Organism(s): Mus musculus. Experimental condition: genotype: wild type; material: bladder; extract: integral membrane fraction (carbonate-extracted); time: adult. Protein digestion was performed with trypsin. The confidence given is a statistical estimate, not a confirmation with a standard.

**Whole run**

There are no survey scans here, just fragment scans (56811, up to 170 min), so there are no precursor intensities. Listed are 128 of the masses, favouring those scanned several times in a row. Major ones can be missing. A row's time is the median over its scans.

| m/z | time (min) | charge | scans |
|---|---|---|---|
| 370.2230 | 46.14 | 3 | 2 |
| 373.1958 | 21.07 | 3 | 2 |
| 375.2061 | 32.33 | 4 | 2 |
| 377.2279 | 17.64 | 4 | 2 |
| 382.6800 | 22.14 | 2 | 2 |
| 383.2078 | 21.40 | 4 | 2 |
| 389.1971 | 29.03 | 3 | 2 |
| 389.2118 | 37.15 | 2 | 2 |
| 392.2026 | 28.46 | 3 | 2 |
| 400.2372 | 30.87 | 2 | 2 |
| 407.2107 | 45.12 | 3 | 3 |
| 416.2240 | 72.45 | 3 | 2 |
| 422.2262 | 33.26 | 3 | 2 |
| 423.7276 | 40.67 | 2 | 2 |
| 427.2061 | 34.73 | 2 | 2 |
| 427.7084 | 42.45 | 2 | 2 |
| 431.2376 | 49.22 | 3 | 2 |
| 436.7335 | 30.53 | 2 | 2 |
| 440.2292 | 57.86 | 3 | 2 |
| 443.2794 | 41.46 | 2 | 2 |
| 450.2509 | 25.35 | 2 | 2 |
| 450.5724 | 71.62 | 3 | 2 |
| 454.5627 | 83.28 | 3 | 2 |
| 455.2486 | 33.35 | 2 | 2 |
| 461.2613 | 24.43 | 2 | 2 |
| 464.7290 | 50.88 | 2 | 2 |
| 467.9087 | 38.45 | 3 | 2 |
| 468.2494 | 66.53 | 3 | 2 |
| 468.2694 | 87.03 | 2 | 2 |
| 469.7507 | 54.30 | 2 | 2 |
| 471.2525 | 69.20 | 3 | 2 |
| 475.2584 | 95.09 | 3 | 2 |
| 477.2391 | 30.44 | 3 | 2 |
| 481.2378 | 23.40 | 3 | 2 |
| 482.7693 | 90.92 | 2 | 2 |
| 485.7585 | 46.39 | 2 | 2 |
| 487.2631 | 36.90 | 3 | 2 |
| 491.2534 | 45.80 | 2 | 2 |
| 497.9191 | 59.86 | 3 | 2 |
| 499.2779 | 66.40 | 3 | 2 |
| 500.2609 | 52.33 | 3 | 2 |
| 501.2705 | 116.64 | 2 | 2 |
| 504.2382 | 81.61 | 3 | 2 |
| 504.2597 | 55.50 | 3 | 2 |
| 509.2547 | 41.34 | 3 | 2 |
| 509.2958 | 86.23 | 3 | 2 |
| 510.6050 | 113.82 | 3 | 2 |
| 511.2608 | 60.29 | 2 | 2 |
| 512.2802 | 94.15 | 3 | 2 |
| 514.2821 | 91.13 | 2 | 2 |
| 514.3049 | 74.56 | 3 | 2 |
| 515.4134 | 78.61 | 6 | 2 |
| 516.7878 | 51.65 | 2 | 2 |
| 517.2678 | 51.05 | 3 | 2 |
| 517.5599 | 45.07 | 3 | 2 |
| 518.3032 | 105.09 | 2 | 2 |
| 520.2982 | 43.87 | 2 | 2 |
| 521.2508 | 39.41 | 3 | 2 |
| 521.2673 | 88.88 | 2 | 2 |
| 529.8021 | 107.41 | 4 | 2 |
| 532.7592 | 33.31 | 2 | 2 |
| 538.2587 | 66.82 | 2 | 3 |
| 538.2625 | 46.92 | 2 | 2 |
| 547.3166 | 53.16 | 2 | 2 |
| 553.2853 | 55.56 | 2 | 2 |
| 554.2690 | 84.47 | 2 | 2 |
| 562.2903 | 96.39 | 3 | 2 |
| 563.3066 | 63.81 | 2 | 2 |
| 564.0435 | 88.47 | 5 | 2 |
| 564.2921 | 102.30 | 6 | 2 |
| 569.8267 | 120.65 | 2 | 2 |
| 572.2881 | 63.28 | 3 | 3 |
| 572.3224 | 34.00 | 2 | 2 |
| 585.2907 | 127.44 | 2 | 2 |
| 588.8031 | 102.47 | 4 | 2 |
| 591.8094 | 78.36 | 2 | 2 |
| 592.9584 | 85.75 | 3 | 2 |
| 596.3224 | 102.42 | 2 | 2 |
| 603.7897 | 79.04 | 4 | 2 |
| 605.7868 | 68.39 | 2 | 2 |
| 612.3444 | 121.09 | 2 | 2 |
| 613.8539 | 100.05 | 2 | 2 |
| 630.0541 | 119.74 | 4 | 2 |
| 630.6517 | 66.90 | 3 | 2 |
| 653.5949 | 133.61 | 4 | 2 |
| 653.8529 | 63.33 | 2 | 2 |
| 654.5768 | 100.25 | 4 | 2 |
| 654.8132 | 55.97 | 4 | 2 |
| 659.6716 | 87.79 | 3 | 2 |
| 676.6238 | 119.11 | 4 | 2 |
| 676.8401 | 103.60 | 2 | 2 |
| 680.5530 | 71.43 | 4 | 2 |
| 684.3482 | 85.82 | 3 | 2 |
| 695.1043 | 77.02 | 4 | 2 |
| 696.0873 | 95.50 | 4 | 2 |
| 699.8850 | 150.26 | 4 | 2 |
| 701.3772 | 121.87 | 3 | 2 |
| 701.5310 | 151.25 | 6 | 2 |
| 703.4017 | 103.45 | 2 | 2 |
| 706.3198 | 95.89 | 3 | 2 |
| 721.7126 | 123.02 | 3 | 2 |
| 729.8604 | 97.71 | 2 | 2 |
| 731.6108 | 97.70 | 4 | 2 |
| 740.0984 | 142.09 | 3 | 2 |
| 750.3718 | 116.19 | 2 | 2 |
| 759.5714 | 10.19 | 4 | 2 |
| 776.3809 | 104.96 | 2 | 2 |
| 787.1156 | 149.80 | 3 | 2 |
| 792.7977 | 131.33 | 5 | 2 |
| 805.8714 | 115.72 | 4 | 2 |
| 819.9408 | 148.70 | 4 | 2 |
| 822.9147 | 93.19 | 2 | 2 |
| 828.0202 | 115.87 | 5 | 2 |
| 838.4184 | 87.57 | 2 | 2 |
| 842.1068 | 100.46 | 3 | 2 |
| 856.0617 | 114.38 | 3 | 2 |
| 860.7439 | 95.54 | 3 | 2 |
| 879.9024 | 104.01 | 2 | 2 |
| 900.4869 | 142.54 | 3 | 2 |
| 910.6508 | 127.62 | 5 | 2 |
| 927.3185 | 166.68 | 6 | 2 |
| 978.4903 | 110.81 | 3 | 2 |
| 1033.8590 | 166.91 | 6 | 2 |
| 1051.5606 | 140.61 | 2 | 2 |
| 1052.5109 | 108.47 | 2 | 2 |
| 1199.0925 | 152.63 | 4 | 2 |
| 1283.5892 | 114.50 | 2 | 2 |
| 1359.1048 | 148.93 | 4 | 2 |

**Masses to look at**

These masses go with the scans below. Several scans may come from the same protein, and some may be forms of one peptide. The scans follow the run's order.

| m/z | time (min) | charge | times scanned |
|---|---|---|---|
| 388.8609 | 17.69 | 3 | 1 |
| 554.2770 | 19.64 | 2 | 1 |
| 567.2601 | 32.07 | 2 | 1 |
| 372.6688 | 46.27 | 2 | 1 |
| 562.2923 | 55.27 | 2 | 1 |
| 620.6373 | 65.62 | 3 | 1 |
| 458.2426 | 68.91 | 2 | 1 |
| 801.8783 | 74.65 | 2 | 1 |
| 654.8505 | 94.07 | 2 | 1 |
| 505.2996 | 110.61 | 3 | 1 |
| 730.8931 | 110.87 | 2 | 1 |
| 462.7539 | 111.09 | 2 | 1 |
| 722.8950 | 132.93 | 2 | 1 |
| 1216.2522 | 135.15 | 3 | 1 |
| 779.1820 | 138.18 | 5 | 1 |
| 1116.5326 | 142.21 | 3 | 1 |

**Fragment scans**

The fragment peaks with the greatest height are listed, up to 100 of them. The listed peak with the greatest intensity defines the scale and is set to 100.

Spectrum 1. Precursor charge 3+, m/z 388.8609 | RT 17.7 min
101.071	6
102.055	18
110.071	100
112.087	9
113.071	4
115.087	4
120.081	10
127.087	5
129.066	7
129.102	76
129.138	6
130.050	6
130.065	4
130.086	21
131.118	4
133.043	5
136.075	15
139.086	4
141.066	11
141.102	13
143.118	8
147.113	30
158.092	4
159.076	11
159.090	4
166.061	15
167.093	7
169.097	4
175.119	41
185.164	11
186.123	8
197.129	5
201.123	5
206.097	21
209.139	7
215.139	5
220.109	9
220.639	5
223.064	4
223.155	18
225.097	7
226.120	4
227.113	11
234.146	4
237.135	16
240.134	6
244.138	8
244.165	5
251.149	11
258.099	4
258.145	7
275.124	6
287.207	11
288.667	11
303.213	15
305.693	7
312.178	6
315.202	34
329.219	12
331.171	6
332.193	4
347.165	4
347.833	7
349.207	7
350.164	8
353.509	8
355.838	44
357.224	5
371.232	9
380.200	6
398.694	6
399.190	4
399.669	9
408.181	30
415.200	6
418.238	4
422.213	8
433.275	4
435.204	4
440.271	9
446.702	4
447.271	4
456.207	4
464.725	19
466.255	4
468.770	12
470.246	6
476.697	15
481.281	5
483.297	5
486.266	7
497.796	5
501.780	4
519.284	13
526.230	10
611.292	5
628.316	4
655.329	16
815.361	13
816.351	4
Peak identities: imm. H = 110.071; y8^3+ = 355.838; y1 = 175.119; y6^2+ = 408.181; y7^2+ = 464.725; b2 = 237.135; y5 = 655.329; y6 = 815.361; y3-17^2+ = 227.113; y6-17^2+ = 399.669; imm. R-17 = 112.087; a2 = 209.139; imm. Q = 101.071; b7^2+ = 398.694; y3 = 470.246; imm. C(cam) = 133.043; y1-17 = 158.092; y7-17^2+ = 456.207
Assignment: VHIC(cam)GQTH(cam)R
Match confidence: low, 55%
Next best: none
Protein: Myoferlin (Myof, Q69ZN7), if the peptide is right

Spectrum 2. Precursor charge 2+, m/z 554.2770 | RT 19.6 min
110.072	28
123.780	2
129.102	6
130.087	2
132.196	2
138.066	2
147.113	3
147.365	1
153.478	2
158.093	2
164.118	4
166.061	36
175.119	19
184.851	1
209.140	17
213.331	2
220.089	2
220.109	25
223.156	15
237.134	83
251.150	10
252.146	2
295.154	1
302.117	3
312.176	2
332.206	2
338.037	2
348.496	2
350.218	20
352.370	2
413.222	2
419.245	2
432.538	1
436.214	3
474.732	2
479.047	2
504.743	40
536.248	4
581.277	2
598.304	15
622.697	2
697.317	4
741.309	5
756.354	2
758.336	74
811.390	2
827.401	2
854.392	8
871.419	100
Peak identities: y7 = 871.419; b2 = 237.134; y6 = 758.336; y8^2+ = 504.743; imm. H = 110.072; b3 = 350.218; y1 = 175.119; a2 = 209.140; y5 = 598.304; internal HI-28 = 223.156; internal HI = 251.150; y7-17 = 854.392; y6-17 = 741.309; y7^2+ = 436.214; y3 = 413.222; y1-17 = 158.093; b3-18 = 332.206; y2 = 312.176; y5-17 = 581.277; y2-17 = 295.154
Assignment: VHIC(cam)GQTHR
Match confidence: high, 99%
Next best: none
Protein: Myoferlin (Myof, Q69ZN7)

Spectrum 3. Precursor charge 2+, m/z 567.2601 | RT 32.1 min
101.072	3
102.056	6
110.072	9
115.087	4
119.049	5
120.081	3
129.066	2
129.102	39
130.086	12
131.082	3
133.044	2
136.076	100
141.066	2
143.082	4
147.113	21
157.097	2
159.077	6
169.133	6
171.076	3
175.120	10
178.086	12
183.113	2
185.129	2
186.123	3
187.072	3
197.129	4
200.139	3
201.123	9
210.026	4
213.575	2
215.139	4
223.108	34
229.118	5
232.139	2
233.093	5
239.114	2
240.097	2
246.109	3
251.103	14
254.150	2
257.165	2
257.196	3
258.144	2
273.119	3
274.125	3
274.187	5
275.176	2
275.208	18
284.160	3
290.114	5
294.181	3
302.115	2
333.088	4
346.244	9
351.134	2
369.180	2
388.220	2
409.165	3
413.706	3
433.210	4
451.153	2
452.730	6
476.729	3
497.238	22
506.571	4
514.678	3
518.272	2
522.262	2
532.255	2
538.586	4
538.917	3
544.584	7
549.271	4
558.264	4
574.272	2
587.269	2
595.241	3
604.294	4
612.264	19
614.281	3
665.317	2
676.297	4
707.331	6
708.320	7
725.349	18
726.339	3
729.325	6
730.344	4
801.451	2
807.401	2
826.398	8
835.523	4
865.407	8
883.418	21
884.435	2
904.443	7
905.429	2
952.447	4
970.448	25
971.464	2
Peak identities: imm. Y = 136.076; y1-18 = 129.102; a2 = 223.108; y9 = 970.448; y4 = 497.238; y8 = 883.418; y1 = 147.113; y5 = 612.264; y2 = 275.208; y6 = 725.349; b2 = 251.103; y1-17 = 130.086; y3 = 346.244; internal LD-28 = 201.123; y8-18 = 865.407; y7 = 826.398; y6-17 = 708.320; internal GT = 159.077; internal LD = 229.118; b3-18 = 290.114; b2-18 = 233.093; y9-18 = 952.447; y8-18^2+ = 433.210; internal TL-18 = 197.129; internal TL = 215.139; internal GT-28 = 131.082; internal SGT = 246.109; y2-18 = 257.196; y7^2+ = 413.706; y5-17 = 595.241; internal AK = 200.139; internal C(triox)AK = 351.134; internal GT-18 = 141.066
Assignment: YSGTLDC(triox)AKK
Match confidence: fairly high, 90%
Next best: none
Protein: Mitochondrial carnitine/acylcarnitine carrier protein (Slc25a20, Q9Z2Z6)

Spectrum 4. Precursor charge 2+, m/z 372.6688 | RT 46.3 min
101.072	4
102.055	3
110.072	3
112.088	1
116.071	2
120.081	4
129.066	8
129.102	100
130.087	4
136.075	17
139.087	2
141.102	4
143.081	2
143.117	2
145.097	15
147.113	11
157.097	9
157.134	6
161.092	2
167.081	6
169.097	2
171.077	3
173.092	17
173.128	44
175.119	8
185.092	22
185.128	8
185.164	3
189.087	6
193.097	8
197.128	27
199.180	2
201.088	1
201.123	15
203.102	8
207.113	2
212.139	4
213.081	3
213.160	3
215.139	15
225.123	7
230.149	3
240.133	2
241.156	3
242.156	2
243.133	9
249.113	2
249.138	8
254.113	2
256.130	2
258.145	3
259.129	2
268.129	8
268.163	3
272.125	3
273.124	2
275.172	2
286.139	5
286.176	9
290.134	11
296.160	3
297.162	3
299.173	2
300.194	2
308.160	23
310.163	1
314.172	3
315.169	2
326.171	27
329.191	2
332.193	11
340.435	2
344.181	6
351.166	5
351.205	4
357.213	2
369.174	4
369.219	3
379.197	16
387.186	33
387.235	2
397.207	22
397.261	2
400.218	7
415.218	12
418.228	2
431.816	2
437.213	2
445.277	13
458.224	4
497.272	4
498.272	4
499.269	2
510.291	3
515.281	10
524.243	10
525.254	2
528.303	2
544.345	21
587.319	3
Peak identities: no ion series assigned
Assignment: no confident match

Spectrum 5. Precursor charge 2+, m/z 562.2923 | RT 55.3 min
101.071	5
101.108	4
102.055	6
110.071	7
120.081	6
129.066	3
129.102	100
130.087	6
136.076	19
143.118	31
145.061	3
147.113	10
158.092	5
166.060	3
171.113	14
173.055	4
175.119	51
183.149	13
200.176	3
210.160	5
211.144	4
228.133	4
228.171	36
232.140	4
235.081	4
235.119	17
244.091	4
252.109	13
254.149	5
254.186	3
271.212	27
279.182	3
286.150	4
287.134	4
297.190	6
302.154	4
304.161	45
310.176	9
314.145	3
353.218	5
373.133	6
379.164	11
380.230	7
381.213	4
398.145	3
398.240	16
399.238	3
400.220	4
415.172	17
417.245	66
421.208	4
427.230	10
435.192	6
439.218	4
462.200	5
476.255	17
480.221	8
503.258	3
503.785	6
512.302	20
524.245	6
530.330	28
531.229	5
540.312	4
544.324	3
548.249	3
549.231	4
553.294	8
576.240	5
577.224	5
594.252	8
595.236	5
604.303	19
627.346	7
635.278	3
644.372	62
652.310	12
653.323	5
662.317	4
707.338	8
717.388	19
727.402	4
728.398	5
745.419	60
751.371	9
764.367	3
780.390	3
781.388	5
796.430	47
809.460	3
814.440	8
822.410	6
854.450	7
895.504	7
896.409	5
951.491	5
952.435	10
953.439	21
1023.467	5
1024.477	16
Peak identities: y3 = 417.245; y5 = 644.372; y6 = 745.419; y1 = 175.119; y2 = 304.161; b2 = 228.171; y4 = 530.330; b3 = 379.164; b6 = 707.338; b5 = 594.252; y5-17 = 627.346; imm. E = 102.055; y7 = 896.409; b2-18 = 210.160; y6-17 = 728.398; y1-17 = 158.092; b5-17 = 577.224; b4-18 = 462.200; b5-18 = 576.240; y2-17 = 287.134; y6-18 = 727.402; a1 = 101.108; y3-17 = 400.220; b2-17 = 211.144; y2-18 = 286.150; a2 = 200.176; y3-18 = 399.238
Assignment: KVC(triox)TNIIER
Match confidence: fairly high, 90%
Next best: none
Protein: Myoferlin (Myof, Q69ZN7)

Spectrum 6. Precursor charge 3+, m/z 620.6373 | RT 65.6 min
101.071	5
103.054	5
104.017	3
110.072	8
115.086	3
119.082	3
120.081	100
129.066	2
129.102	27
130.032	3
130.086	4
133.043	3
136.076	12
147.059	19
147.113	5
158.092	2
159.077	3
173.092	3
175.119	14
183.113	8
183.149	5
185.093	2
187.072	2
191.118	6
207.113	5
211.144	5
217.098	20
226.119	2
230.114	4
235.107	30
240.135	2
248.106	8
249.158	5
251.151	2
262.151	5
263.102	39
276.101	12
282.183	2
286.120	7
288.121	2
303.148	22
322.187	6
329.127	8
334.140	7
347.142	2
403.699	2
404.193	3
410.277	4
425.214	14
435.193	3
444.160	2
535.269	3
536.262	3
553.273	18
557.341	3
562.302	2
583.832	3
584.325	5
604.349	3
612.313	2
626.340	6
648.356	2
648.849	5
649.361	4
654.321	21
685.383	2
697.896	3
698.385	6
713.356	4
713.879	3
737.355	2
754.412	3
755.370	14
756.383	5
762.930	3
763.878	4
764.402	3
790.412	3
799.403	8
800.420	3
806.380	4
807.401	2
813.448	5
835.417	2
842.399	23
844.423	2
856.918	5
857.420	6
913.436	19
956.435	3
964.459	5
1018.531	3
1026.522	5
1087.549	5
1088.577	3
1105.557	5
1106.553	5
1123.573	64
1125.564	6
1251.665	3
Peak identities: imm. F = 120.081; y10 = 1123.573; b2 = 263.102; a2 = 235.107; y7 = 842.399; internal C(pam)K = 303.148; y5 = 654.321; y8 = 913.436; y4 = 553.273; y1 = 175.119; y6 = 755.370; y3 = 425.214; internal TC(pam) = 276.101; imm. Y = 136.076; internal TC(pam)-28 = 248.106; y14^2+ = 799.403; b3 = 334.140; y11^2+ = 626.340; y15^2+ iso1 = 857.420; y9 = 1026.522; internal PL-28 = 183.149; y2 = 262.151; y15^2+ = 856.918; internal PL = 211.144; imm. Q = 101.071; y10-17 = 1106.553; internal TQ = 230.114; y12^2+ = 713.356; internal KPLA = 410.277; y13^2+ = 763.878; internal AS = 159.077; internal TC(pam)K = 404.193; y11 = 1251.665; internal AT = 173.092; y6-18 = 737.355; internal PLA = 282.183; internal DAT = 288.121; y1-17 = 158.092; internal DA = 187.072
Assignment: FDATC(pam)KPLASTTQYSR
Match confidence: fairly high, 90%
Next best: none
Protein: Myoferlin (Myof, Q69ZN7)

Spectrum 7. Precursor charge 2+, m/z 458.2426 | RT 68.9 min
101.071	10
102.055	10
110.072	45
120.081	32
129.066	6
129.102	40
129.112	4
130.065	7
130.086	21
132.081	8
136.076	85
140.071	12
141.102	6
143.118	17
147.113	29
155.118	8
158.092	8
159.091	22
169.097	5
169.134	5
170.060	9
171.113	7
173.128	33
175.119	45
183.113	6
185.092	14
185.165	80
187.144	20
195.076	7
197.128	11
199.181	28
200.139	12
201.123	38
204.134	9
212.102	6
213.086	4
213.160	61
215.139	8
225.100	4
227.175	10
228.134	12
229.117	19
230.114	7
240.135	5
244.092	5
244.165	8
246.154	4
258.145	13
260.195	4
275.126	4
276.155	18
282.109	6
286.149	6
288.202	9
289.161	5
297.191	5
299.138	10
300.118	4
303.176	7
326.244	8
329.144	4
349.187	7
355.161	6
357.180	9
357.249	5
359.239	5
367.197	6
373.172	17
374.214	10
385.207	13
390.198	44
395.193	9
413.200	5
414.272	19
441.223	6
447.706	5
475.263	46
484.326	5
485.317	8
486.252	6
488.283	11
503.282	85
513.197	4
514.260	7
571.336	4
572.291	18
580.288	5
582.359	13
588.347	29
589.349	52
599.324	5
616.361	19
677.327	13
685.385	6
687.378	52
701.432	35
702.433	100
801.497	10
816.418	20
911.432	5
Peak identities: y4 = 503.282; y3 = 390.198; y1-18 = 129.102; y1 = 147.113; y1-17 = 130.086; y5 = 616.361; y2 = 276.155; y3-17 = 373.172; a2 = 185.092; y2-18 = 258.145; a4 = 385.207; imm. Q = 101.071; imm. E = 102.055; b4-18 = 395.193; b2-18 = 195.076; b3-18 = 282.109; y4-17 = 486.252; y6-18 = 685.385; b4 = 413.200; b3 = 300.118; b2 = 213.086
Assignment: (pyro)-QTSLLNEK
Match confidence: high, 99%
Next best: none
Protein: Myoferlin (Myof, Q69ZN7)

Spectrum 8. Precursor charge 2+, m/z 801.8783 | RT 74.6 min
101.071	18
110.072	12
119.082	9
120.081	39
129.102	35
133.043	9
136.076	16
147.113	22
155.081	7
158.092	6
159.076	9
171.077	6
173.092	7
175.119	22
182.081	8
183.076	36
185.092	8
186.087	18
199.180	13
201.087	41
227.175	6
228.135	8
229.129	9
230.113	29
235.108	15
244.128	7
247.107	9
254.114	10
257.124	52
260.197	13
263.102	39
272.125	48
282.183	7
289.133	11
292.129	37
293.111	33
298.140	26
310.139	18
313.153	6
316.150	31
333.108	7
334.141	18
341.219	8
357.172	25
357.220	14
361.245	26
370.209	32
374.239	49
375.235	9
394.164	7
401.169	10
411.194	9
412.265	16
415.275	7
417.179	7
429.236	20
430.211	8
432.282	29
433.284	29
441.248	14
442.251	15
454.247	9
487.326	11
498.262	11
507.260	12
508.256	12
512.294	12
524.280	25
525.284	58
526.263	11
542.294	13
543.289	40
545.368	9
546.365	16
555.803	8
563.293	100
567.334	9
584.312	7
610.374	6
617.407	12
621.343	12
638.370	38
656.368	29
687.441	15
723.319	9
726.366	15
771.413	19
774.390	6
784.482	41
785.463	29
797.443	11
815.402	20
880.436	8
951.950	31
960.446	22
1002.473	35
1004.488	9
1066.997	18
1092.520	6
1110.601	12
Peak identities: imm. F = 120.081; b2 = 263.102; y2-18 = 292.129; y2-17 = 293.111; y2 = 310.139; imm. Q = 101.071; b3 = 334.141; imm. Y = 136.076; a2 = 235.108; b9 = 1004.488; b6 = 723.319; y3 = 411.194; imm. C(cam) = 133.043; y1 = 182.081; y8 = 880.436; y3-17 = 394.164; b4-18 = 417.179
Assignment: FDATC(cam)KPLASTTQY
Match confidence: medium, 80%
Next best: none
Protein: Myoferlin (Myof, Q69ZN7), if the peptide is right

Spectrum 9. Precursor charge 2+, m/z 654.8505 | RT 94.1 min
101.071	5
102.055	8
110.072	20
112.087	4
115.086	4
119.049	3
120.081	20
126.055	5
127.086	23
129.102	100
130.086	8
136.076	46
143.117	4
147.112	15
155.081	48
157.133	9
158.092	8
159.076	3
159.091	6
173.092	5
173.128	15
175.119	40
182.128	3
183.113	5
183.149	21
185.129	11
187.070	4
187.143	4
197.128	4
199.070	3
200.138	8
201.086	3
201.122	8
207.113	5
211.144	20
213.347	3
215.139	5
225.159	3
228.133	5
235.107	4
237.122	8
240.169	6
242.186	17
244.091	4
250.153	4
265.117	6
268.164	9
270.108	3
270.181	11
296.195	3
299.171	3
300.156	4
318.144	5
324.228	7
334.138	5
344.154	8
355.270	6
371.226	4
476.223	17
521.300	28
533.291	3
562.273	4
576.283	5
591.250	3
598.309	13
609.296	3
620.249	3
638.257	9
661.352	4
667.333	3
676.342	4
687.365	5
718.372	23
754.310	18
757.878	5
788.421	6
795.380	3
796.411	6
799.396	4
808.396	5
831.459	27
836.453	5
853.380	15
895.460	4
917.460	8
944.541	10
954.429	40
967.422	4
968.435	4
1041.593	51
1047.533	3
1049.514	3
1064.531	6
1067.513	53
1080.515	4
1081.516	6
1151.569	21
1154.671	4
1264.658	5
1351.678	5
Peak identities: y8 = 1067.513; imm. Y = 136.076; y7 = 954.429; y1 = 175.119; y5 = 754.310; y3 = 476.223; b2 = 242.186; y6 = 853.380; y9^2+ = 598.309; y1-17 = 158.092; b3 = 355.270; imm. W = 159.091; imm. R-17 = 112.087; b2-17 = 225.159; y4 = 591.250
Assignment: IKLTVYDWDR
Match confidence: high, 99%
Next best: none
Protein: Myoferlin (Myof, Q69ZN7)
Probably mixed in: IAYTYSISFEEEKNIR, charge 3, m/z 655.00; its peaks: b2 = 185.129; y6 = 788.421; y7 = 917.460; y8 = 1064.531; y9 = 1151.569; y10 = 1264.658; y11 = 1351.678

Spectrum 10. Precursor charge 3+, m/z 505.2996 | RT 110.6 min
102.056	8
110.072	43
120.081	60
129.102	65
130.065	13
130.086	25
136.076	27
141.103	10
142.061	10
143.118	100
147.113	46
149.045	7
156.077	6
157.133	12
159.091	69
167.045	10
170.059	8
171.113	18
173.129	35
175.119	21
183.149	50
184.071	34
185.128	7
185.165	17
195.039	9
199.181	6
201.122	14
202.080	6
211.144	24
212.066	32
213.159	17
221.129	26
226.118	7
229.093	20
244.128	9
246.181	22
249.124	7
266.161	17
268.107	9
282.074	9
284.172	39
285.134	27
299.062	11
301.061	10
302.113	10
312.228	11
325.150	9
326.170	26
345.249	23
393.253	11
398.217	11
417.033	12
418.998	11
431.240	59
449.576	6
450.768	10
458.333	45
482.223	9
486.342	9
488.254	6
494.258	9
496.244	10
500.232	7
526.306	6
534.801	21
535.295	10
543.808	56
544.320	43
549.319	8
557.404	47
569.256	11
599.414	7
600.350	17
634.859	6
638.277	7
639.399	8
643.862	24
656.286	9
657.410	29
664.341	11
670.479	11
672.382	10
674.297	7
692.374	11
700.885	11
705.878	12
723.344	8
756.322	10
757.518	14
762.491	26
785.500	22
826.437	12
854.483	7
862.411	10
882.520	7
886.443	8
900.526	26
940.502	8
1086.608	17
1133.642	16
Peak identities: a2 = 143.118; y1-18 = 129.102; y5 = 557.404; y1 = 147.113; y4 = 458.333; y3^2+ = 173.129; internal PLD = 326.170; y1-17 = 130.086; y3 = 345.249; y2 = 246.181; b2 = 171.113; y11 = 1133.642; y7 = 757.518; internal VIV = 312.228; y6 = 670.479; internal PLDSS = 500.232
Assignment: GIPLDSSSSLVIVVK
Match confidence: high, 99%
Next best: none
Protein: Myoferlin (Myof, Q69ZN7)
Probably mixed in: NNSLWDKLIFHK, charge 3, m/z 505.61; its peaks: b2 = 229.093; y2 = 284.172; y3 = 431.240; y4 = 544.320; y5 = 657.410; y6 = 785.500; y7 = 900.526; y8 = 1086.608

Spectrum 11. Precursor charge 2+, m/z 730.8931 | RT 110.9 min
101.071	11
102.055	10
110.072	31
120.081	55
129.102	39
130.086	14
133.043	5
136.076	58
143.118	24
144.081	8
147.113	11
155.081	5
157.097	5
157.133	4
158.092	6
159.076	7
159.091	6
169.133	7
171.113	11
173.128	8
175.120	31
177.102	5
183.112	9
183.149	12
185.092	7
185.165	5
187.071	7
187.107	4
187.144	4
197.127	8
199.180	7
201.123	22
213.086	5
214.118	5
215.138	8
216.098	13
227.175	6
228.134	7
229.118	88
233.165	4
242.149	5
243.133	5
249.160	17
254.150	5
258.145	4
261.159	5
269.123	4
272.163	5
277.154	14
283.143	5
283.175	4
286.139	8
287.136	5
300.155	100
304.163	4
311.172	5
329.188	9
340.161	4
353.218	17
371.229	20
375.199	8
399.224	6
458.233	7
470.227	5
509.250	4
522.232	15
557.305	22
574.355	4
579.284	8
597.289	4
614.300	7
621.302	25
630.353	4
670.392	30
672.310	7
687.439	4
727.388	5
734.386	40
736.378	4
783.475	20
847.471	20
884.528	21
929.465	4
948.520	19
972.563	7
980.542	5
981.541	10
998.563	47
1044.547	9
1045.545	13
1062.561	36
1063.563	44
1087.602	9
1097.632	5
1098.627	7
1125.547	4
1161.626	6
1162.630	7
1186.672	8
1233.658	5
Peak identities: b3 = 300.155; b2 = 229.118; y9-64 = 998.563; y9 iso1 = 1063.563; y6 = 734.386; y9 = 1062.561; y1 = 175.120; y6-64 = 670.392; y5 = 621.302; a2 = 201.123; y5-64 = 557.305; a4 = 371.229; y7 = 847.471; y7-64 = 783.475; y8 = 948.520; y4 = 522.232; y9-17 = 1045.545; imm. E = 102.055; y9-18 = 1044.547; y3 = 375.199; internal DAV = 286.139; y10-64 iso1 = 1098.627; y10 iso1 = 1162.630; y4-64 = 458.233; y10 = 1161.626; b4 = 399.224; y1-17 = 158.092; a3 = 272.163; y10-64 = 1097.632; y2-17 = 287.136; b6-17 = 597.289; y2 = 304.163
Assignment: LDAVNTLLVM(ox)AER
Match confidence: high, 99%
Next best: none
Protein: Myoferlin (Myof, Q69ZN7)

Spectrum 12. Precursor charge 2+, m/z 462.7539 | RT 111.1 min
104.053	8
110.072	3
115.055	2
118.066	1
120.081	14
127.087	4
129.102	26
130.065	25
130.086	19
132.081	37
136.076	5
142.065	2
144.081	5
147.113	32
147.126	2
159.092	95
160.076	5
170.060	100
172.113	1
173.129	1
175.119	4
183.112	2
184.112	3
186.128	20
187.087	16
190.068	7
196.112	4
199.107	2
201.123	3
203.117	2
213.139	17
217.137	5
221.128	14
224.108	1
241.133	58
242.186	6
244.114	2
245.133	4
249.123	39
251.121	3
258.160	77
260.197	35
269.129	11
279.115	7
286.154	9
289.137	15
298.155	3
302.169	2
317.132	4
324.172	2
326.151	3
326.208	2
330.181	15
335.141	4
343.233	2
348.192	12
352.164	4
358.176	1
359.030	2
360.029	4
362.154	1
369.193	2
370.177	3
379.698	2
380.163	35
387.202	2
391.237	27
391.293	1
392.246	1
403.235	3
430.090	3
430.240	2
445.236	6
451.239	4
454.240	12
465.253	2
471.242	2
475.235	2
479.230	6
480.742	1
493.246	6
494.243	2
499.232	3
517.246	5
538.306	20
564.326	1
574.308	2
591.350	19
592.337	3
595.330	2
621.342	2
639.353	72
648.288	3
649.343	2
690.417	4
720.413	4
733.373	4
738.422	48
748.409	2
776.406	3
Peak identities: imm. W = 159.092; a2 = 258.160; y5 = 639.353; y6 = 738.422; internal TF = 249.123; internal TFM = 380.163; y2 = 260.197; y1 = 147.113; y3 = 391.237; y1-18 = 129.102; y4 = 538.306; y1-17 = 130.086; internal VTF-18 = 330.181; imm. F = 120.081; internal TF-28 = 221.128; internal VTF = 348.192; precursor-17^2+ = 454.240; b2 = 286.154; imm. M = 104.053; internal FM = 279.115; y2-18 = 242.186; internal VTFM = 479.230; internal TFML = 493.246; internal ML-28 = 217.137; y6-18 = 720.413; internal ML = 245.133; internal FM-28 = 251.121; internal VT = 201.123; internal VT-18 = 183.112; y5-18 = 621.342; b3-18 = 369.193; b3 = 387.202; internal TFM-18 = 362.154; internal VT-28 = 173.129
Assignment: WVTFMLK
Match confidence: high, 99%
Next best: none
Protein: Myoferlin (Myof, Q69ZN7)

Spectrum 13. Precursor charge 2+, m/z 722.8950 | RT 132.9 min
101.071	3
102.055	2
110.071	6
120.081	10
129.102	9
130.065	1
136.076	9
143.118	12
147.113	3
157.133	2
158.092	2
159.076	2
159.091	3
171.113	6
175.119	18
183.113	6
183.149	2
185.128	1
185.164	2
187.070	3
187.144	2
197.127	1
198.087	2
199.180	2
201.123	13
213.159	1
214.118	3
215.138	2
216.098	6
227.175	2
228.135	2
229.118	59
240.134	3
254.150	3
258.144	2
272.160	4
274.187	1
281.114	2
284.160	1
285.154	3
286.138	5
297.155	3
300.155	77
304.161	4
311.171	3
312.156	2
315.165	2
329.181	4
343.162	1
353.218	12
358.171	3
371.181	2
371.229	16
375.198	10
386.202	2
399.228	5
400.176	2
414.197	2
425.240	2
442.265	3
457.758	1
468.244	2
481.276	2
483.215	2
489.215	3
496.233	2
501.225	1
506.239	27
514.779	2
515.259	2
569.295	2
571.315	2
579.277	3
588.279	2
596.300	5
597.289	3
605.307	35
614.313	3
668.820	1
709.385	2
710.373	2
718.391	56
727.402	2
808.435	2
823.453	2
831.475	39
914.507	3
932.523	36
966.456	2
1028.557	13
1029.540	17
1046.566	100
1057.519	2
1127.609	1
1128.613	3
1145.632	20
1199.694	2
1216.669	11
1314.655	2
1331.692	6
Compared with scan 11, this peptide measures about 16.00 Da lighter. The peaks in common include that scan's b2, b3, b4, y1, y2 and y3. Shifted by that mass: scan 11's y4 to 506.239, y5 to 605.307, y6 to 718.391, y7 to 831.475, y8 to 932.523.
Peak identities: y9 = 1046.566; b3 = 300.155; b2 = 229.118; y6 = 718.391; y7 = 831.475; y8 = 932.523; y5 = 605.307; y4 = 506.239; y10 = 1145.632; y1 = 175.119; y9-17 = 1029.540; a4 = 371.229; a2 = 201.123; y9-18 = 1028.557; internal AV-28 = 143.118; y11 = 1216.669; y3 = 375.198; y12 = 1331.692; internal AV = 171.113; internal NT = 216.098; b4 = 399.228; internal DAV = 286.138; b6-18 = 596.300; internal NTL = 329.181; y2 = 304.161; a3 = 272.160; y4-17 = 489.215; internal NTL-18 = 311.171; internal VN = 214.118; internal AVN = 285.154; internal NTLL = 442.265; b6 = 614.313; y10-17 = 1128.613; internal VNT-18 = 297.155; internal DA = 187.070; y8-18 = 914.507; b6-17 = 597.289; y3-17 = 358.171; b7-17 = 710.373; y9-18^2+ = 514.779; internal TL = 215.138; b7-18 = 709.385; internal TL-28 = 187.144; internal NT-18 = 198.087; b7 = 727.402; internal VNT = 315.165; internal AVNT = 386.202; imm. E = 102.055; y1-17 = 158.092; internal LL = 227.175; internal LV-28 = 185.164; y5-17 = 588.279; internal DA-28 = 159.076; internal LL-28 = 199.180; b8-17 = 823.453; internal TL-18 = 197.127; internal LV = 213.159; y8-18^2+ = 457.758
Assignment: LDAVNTLLVMAER
Match confidence: high, 99%
Next best: none
Protein: Myoferlin (Myof, Q69ZN7)

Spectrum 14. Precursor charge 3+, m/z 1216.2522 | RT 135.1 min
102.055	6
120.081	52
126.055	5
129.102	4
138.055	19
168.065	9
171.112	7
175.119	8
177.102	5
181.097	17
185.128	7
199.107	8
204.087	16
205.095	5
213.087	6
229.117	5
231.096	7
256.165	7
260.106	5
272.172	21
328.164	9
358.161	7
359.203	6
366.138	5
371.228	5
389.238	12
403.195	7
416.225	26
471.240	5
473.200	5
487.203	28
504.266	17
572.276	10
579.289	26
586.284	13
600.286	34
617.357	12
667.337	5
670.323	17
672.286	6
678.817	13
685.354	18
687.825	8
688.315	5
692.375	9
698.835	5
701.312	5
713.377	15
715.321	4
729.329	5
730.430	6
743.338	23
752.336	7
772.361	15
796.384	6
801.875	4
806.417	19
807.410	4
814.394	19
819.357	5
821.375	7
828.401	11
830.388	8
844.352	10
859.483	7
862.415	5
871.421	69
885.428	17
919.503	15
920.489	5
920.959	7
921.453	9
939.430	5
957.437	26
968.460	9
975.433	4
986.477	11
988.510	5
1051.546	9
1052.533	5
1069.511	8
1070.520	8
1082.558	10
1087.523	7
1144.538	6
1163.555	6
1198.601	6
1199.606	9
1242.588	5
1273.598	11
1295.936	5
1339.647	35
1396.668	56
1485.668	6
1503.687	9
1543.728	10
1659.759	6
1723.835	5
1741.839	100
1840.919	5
Peak identities: y15 = 1741.839; y15^2+ = 871.421; y12 = 1396.668; imm. F = 120.081; y11 = 1339.647; y5 = 579.289; y4 = 416.225; y2 = 272.172; y7 = 806.417; b9 = 814.394; b8 = 685.354; b10 = 885.428; y11^2+ = 670.323; internal PT-18 = 181.097; y8 = 919.503; y13^2+ = 772.361; b7 = 586.284; b11 = 986.477; b14 = 1273.598; y13 = 1543.728; y9 = 1082.558; y16^2+ iso1 = 921.453; b11-18 = 968.460; y6 = 692.375; b16 = 1503.687; b12-18 iso1 = 1070.520; b12-18 = 1069.511; y1 = 175.119; internal PT = 199.107; b2 = 185.128; internal PTFG = 403.195; b3 = 256.165; internal ET = 231.096; y16^2+ = 920.959; b12 = 1087.523; internal EVE = 358.161; internal PT-28 = 171.112; b13 = 1144.538; imm. E = 102.055; b16-18 = 1485.668; y3 = 359.203; b18 = 1659.759; internal ET-18 = 213.087; b9-18 = 796.384; y12^2+ = 698.835; internal GF-28 = 177.102; internal EV = 229.117; internal GF = 205.095; b8-18 = 667.337; y15-18^2+ = 862.415; y10 = 1242.588; y16 = 1840.919; y15-18 = 1723.835
Assignment: IAASGGEVEATTGETEVGFVPTFGPC(cam)YLNLYGSPR
Match confidence: high, 99%
Next best: none
Protein: Myoferlin (Myof, Q69ZN7)

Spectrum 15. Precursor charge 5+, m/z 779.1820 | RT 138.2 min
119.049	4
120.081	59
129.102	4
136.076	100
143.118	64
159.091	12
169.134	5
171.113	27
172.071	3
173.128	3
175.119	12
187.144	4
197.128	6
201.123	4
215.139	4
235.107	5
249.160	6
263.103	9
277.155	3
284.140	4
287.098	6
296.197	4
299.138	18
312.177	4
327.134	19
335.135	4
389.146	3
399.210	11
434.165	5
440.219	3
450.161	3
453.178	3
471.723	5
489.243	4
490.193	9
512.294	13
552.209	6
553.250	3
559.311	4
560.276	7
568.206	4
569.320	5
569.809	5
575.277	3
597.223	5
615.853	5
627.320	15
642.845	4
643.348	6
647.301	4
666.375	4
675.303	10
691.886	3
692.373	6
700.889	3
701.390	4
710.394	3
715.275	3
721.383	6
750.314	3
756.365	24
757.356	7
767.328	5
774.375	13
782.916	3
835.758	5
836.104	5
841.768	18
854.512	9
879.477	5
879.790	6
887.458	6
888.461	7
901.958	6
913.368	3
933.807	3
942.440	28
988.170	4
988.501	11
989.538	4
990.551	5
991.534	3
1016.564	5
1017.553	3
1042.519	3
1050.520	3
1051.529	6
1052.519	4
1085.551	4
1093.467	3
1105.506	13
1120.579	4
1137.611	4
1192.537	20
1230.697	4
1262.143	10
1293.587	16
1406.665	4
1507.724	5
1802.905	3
Peak identities: imm. Y = 136.076; a2 = 143.118; imm. F = 120.081; y7 = 942.440; b2 = 171.113; y6 = 756.365; y9 = 1192.537; internal YY = 327.134; y21^3+ = 841.768; internal YY-28 = 299.138; y10 = 1293.587; y5 = 627.320; y8 = 1105.506; y4 = 512.294; imm. W = 159.091; y1 = 175.119; y3 = 399.210; y24^3+ iso1 = 988.501; y21^2+ = 1262.143; internal FD = 263.103; internal YL-28 = 249.160; internal DGN = 287.098; y15^2+ = 901.958; internal PV = 197.128; internal FD-28 = 235.107; internal PV-28 = 169.134; internal FDGN = 434.165; y12 = 1507.724; y7^2+ = 471.723; b7 = 767.328; y19^2+ = 1120.579; internal GNY = 335.135; internal TL = 215.139; internal VT = 201.123; internal TL-28 = 187.144; y2 = 312.177; y24^3+ = 988.170; internal PVV = 296.197; internal PW = 284.140; y11 = 1406.665; y10^2+ = 647.301; internal VT-28 = 173.128; internal DGNY = 450.161; internal YL = 277.155; b9 = 1093.467; internal GN = 172.071; y25^3+ = 1042.519; b8-17 = 913.368; b7-17 = 750.314; y23^3+ = 933.807; y15 = 1802.905; internal YYL = 440.219; y8^2+ = 553.250
Assignment: AVFDGNYYYYLPWAHTKPVVTLTSYWEDISHR
Match confidence: high, 99%
Next best: none
Protein: Myoferlin (Myof, Q69ZN7)
Probably mixed in: QLHELAPSIFFYLVDAEQGR, charge 3, m/z 778.40; its peaks: y4 = 489.243; y5 = 560.276; y6 = 675.303; b6 = 692.373; y7 = 774.375; y8 = 887.458; b9 = 989.538; y9 = 1050.520

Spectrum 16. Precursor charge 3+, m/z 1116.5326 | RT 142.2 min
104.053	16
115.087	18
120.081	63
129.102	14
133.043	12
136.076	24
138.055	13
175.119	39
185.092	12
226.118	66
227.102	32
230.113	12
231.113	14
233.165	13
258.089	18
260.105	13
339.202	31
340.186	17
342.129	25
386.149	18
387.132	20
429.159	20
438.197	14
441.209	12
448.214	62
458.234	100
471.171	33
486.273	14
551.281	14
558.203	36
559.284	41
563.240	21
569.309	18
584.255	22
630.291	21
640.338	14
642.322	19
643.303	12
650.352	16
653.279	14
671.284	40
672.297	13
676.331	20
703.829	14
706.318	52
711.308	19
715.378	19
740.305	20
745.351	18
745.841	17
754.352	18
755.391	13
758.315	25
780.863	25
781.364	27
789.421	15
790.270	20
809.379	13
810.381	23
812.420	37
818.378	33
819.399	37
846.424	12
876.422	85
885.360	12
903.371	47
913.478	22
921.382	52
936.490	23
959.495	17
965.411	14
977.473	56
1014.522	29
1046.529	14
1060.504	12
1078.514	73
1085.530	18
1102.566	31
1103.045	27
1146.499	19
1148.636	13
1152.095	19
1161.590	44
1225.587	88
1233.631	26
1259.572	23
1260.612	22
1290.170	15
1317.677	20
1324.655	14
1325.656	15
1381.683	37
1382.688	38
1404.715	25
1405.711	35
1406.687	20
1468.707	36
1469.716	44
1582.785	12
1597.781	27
Peak identities: y4 = 458.234; y11 = 1225.587; y8 = 876.422; y10 = 1078.514; internal PQ = 226.118; imm. F = 120.081; y9 = 977.473; y6 = 706.318; b8 = 921.382; b8-18 = 903.371; y11-64 = 1161.590; y14 iso1 = 1469.716; y5 = 559.284; b6 = 671.284; y1 = 175.119; y13 iso1 = 1382.688; y13 = 1381.683; y7 = 819.399; y8-64 = 812.420; b5 = 558.203; y14 = 1468.707; y14-64 iso1 = 1405.711; internal PEDE = 471.171; internal PE = 227.102; internal PQL = 339.202; y10-64 = 1014.522; y14-64 = 1404.715; internal PED = 342.129; b7 = 758.315; imm. Y = 136.076; b11 = 1259.572; y9-64 = 913.478; internal PEDEL = 584.255; b7-18 = 740.305; b4 = 429.159; y13-64 = 1317.677; y6-64 = 642.322; b10 = 1146.499; imm. M = 104.053; y12 iso1 = 1325.656; y12 = 1324.655; b6-18 = 653.279; internal PQLF = 486.273; internal AGM = 260.105; b2 = 185.092; y10-18 = 1060.504; internal TAG = 230.113; y4-17 = 441.209
Assignment: SPEDELSYPQLFTAGMLSGVFTTGIM(ox)TPGER
Match confidence: high, 99%
Next best: none
Protein: Mitochondrial carnitine/acylcarnitine carrier protein (Slc25a20, Q9Z2Z6)

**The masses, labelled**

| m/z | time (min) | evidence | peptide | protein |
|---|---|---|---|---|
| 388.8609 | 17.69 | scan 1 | VHIC(cam)GQTH(cam)R (uncertain) | Myof, if the peptide is right |
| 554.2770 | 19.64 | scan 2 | VHIC(cam)GQTHR | Myof |
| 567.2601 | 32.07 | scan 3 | YSGTLDC(triox)AKK | Slc25a20 |
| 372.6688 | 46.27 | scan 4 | no label | - |
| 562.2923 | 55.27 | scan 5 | KVC(triox)TNIIER | Myof |
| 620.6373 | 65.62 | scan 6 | FDATC(pam)KPLASTTQYSR | Myof |
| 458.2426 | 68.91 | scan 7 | (pyro)-QTSLLNEK | Myof |
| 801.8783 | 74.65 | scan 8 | FDATC(cam)KPLASTTQY (uncertain) | Myof, if the peptide is right |
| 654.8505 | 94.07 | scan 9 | IKLTVYDWDR | Myof |
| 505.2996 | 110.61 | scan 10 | GIPLDSSSSLVIVVK | Myof |
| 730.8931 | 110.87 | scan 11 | LDAVNTLLVM(ox)AER | Myof |
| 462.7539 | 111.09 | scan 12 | WVTFMLK | Myof |
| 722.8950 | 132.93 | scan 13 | LDAVNTLLVMAER | Myof |
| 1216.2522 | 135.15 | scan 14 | IAASGGEVEATTGETEVGFVPTFGPC(cam)YLNLYGSPR | Myof |
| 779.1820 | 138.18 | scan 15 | AVFDGNYYYYLPWAHTKPVVTLTSYWEDISHR | Myof |
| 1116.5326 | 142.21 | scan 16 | SPEDELSYPQLFTAGMLSGVFTTGIM(ox)TPGER | Slc25a20 |

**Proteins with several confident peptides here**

- Scans 2, 5, 6, 7, 9, 10, 11, 12, 13, 14 and 15: 10 peptides of Myoferlin (Myof, Q69ZN7). These scans cover residues 56-70, 103-110, 222-230, 357-363, 407-415, 438-447, 464-498 and 593-653 of its 2048 residues. Scans 1 and 8 may belong here too.
- Scans 3 and 16: 2 peptides of Mitochondrial carnitine/acylcarnitine carrier protein (Slc25a20, Q9Z2Z6). These scans cover residues 103-133 and 149-158 of its 301 residues.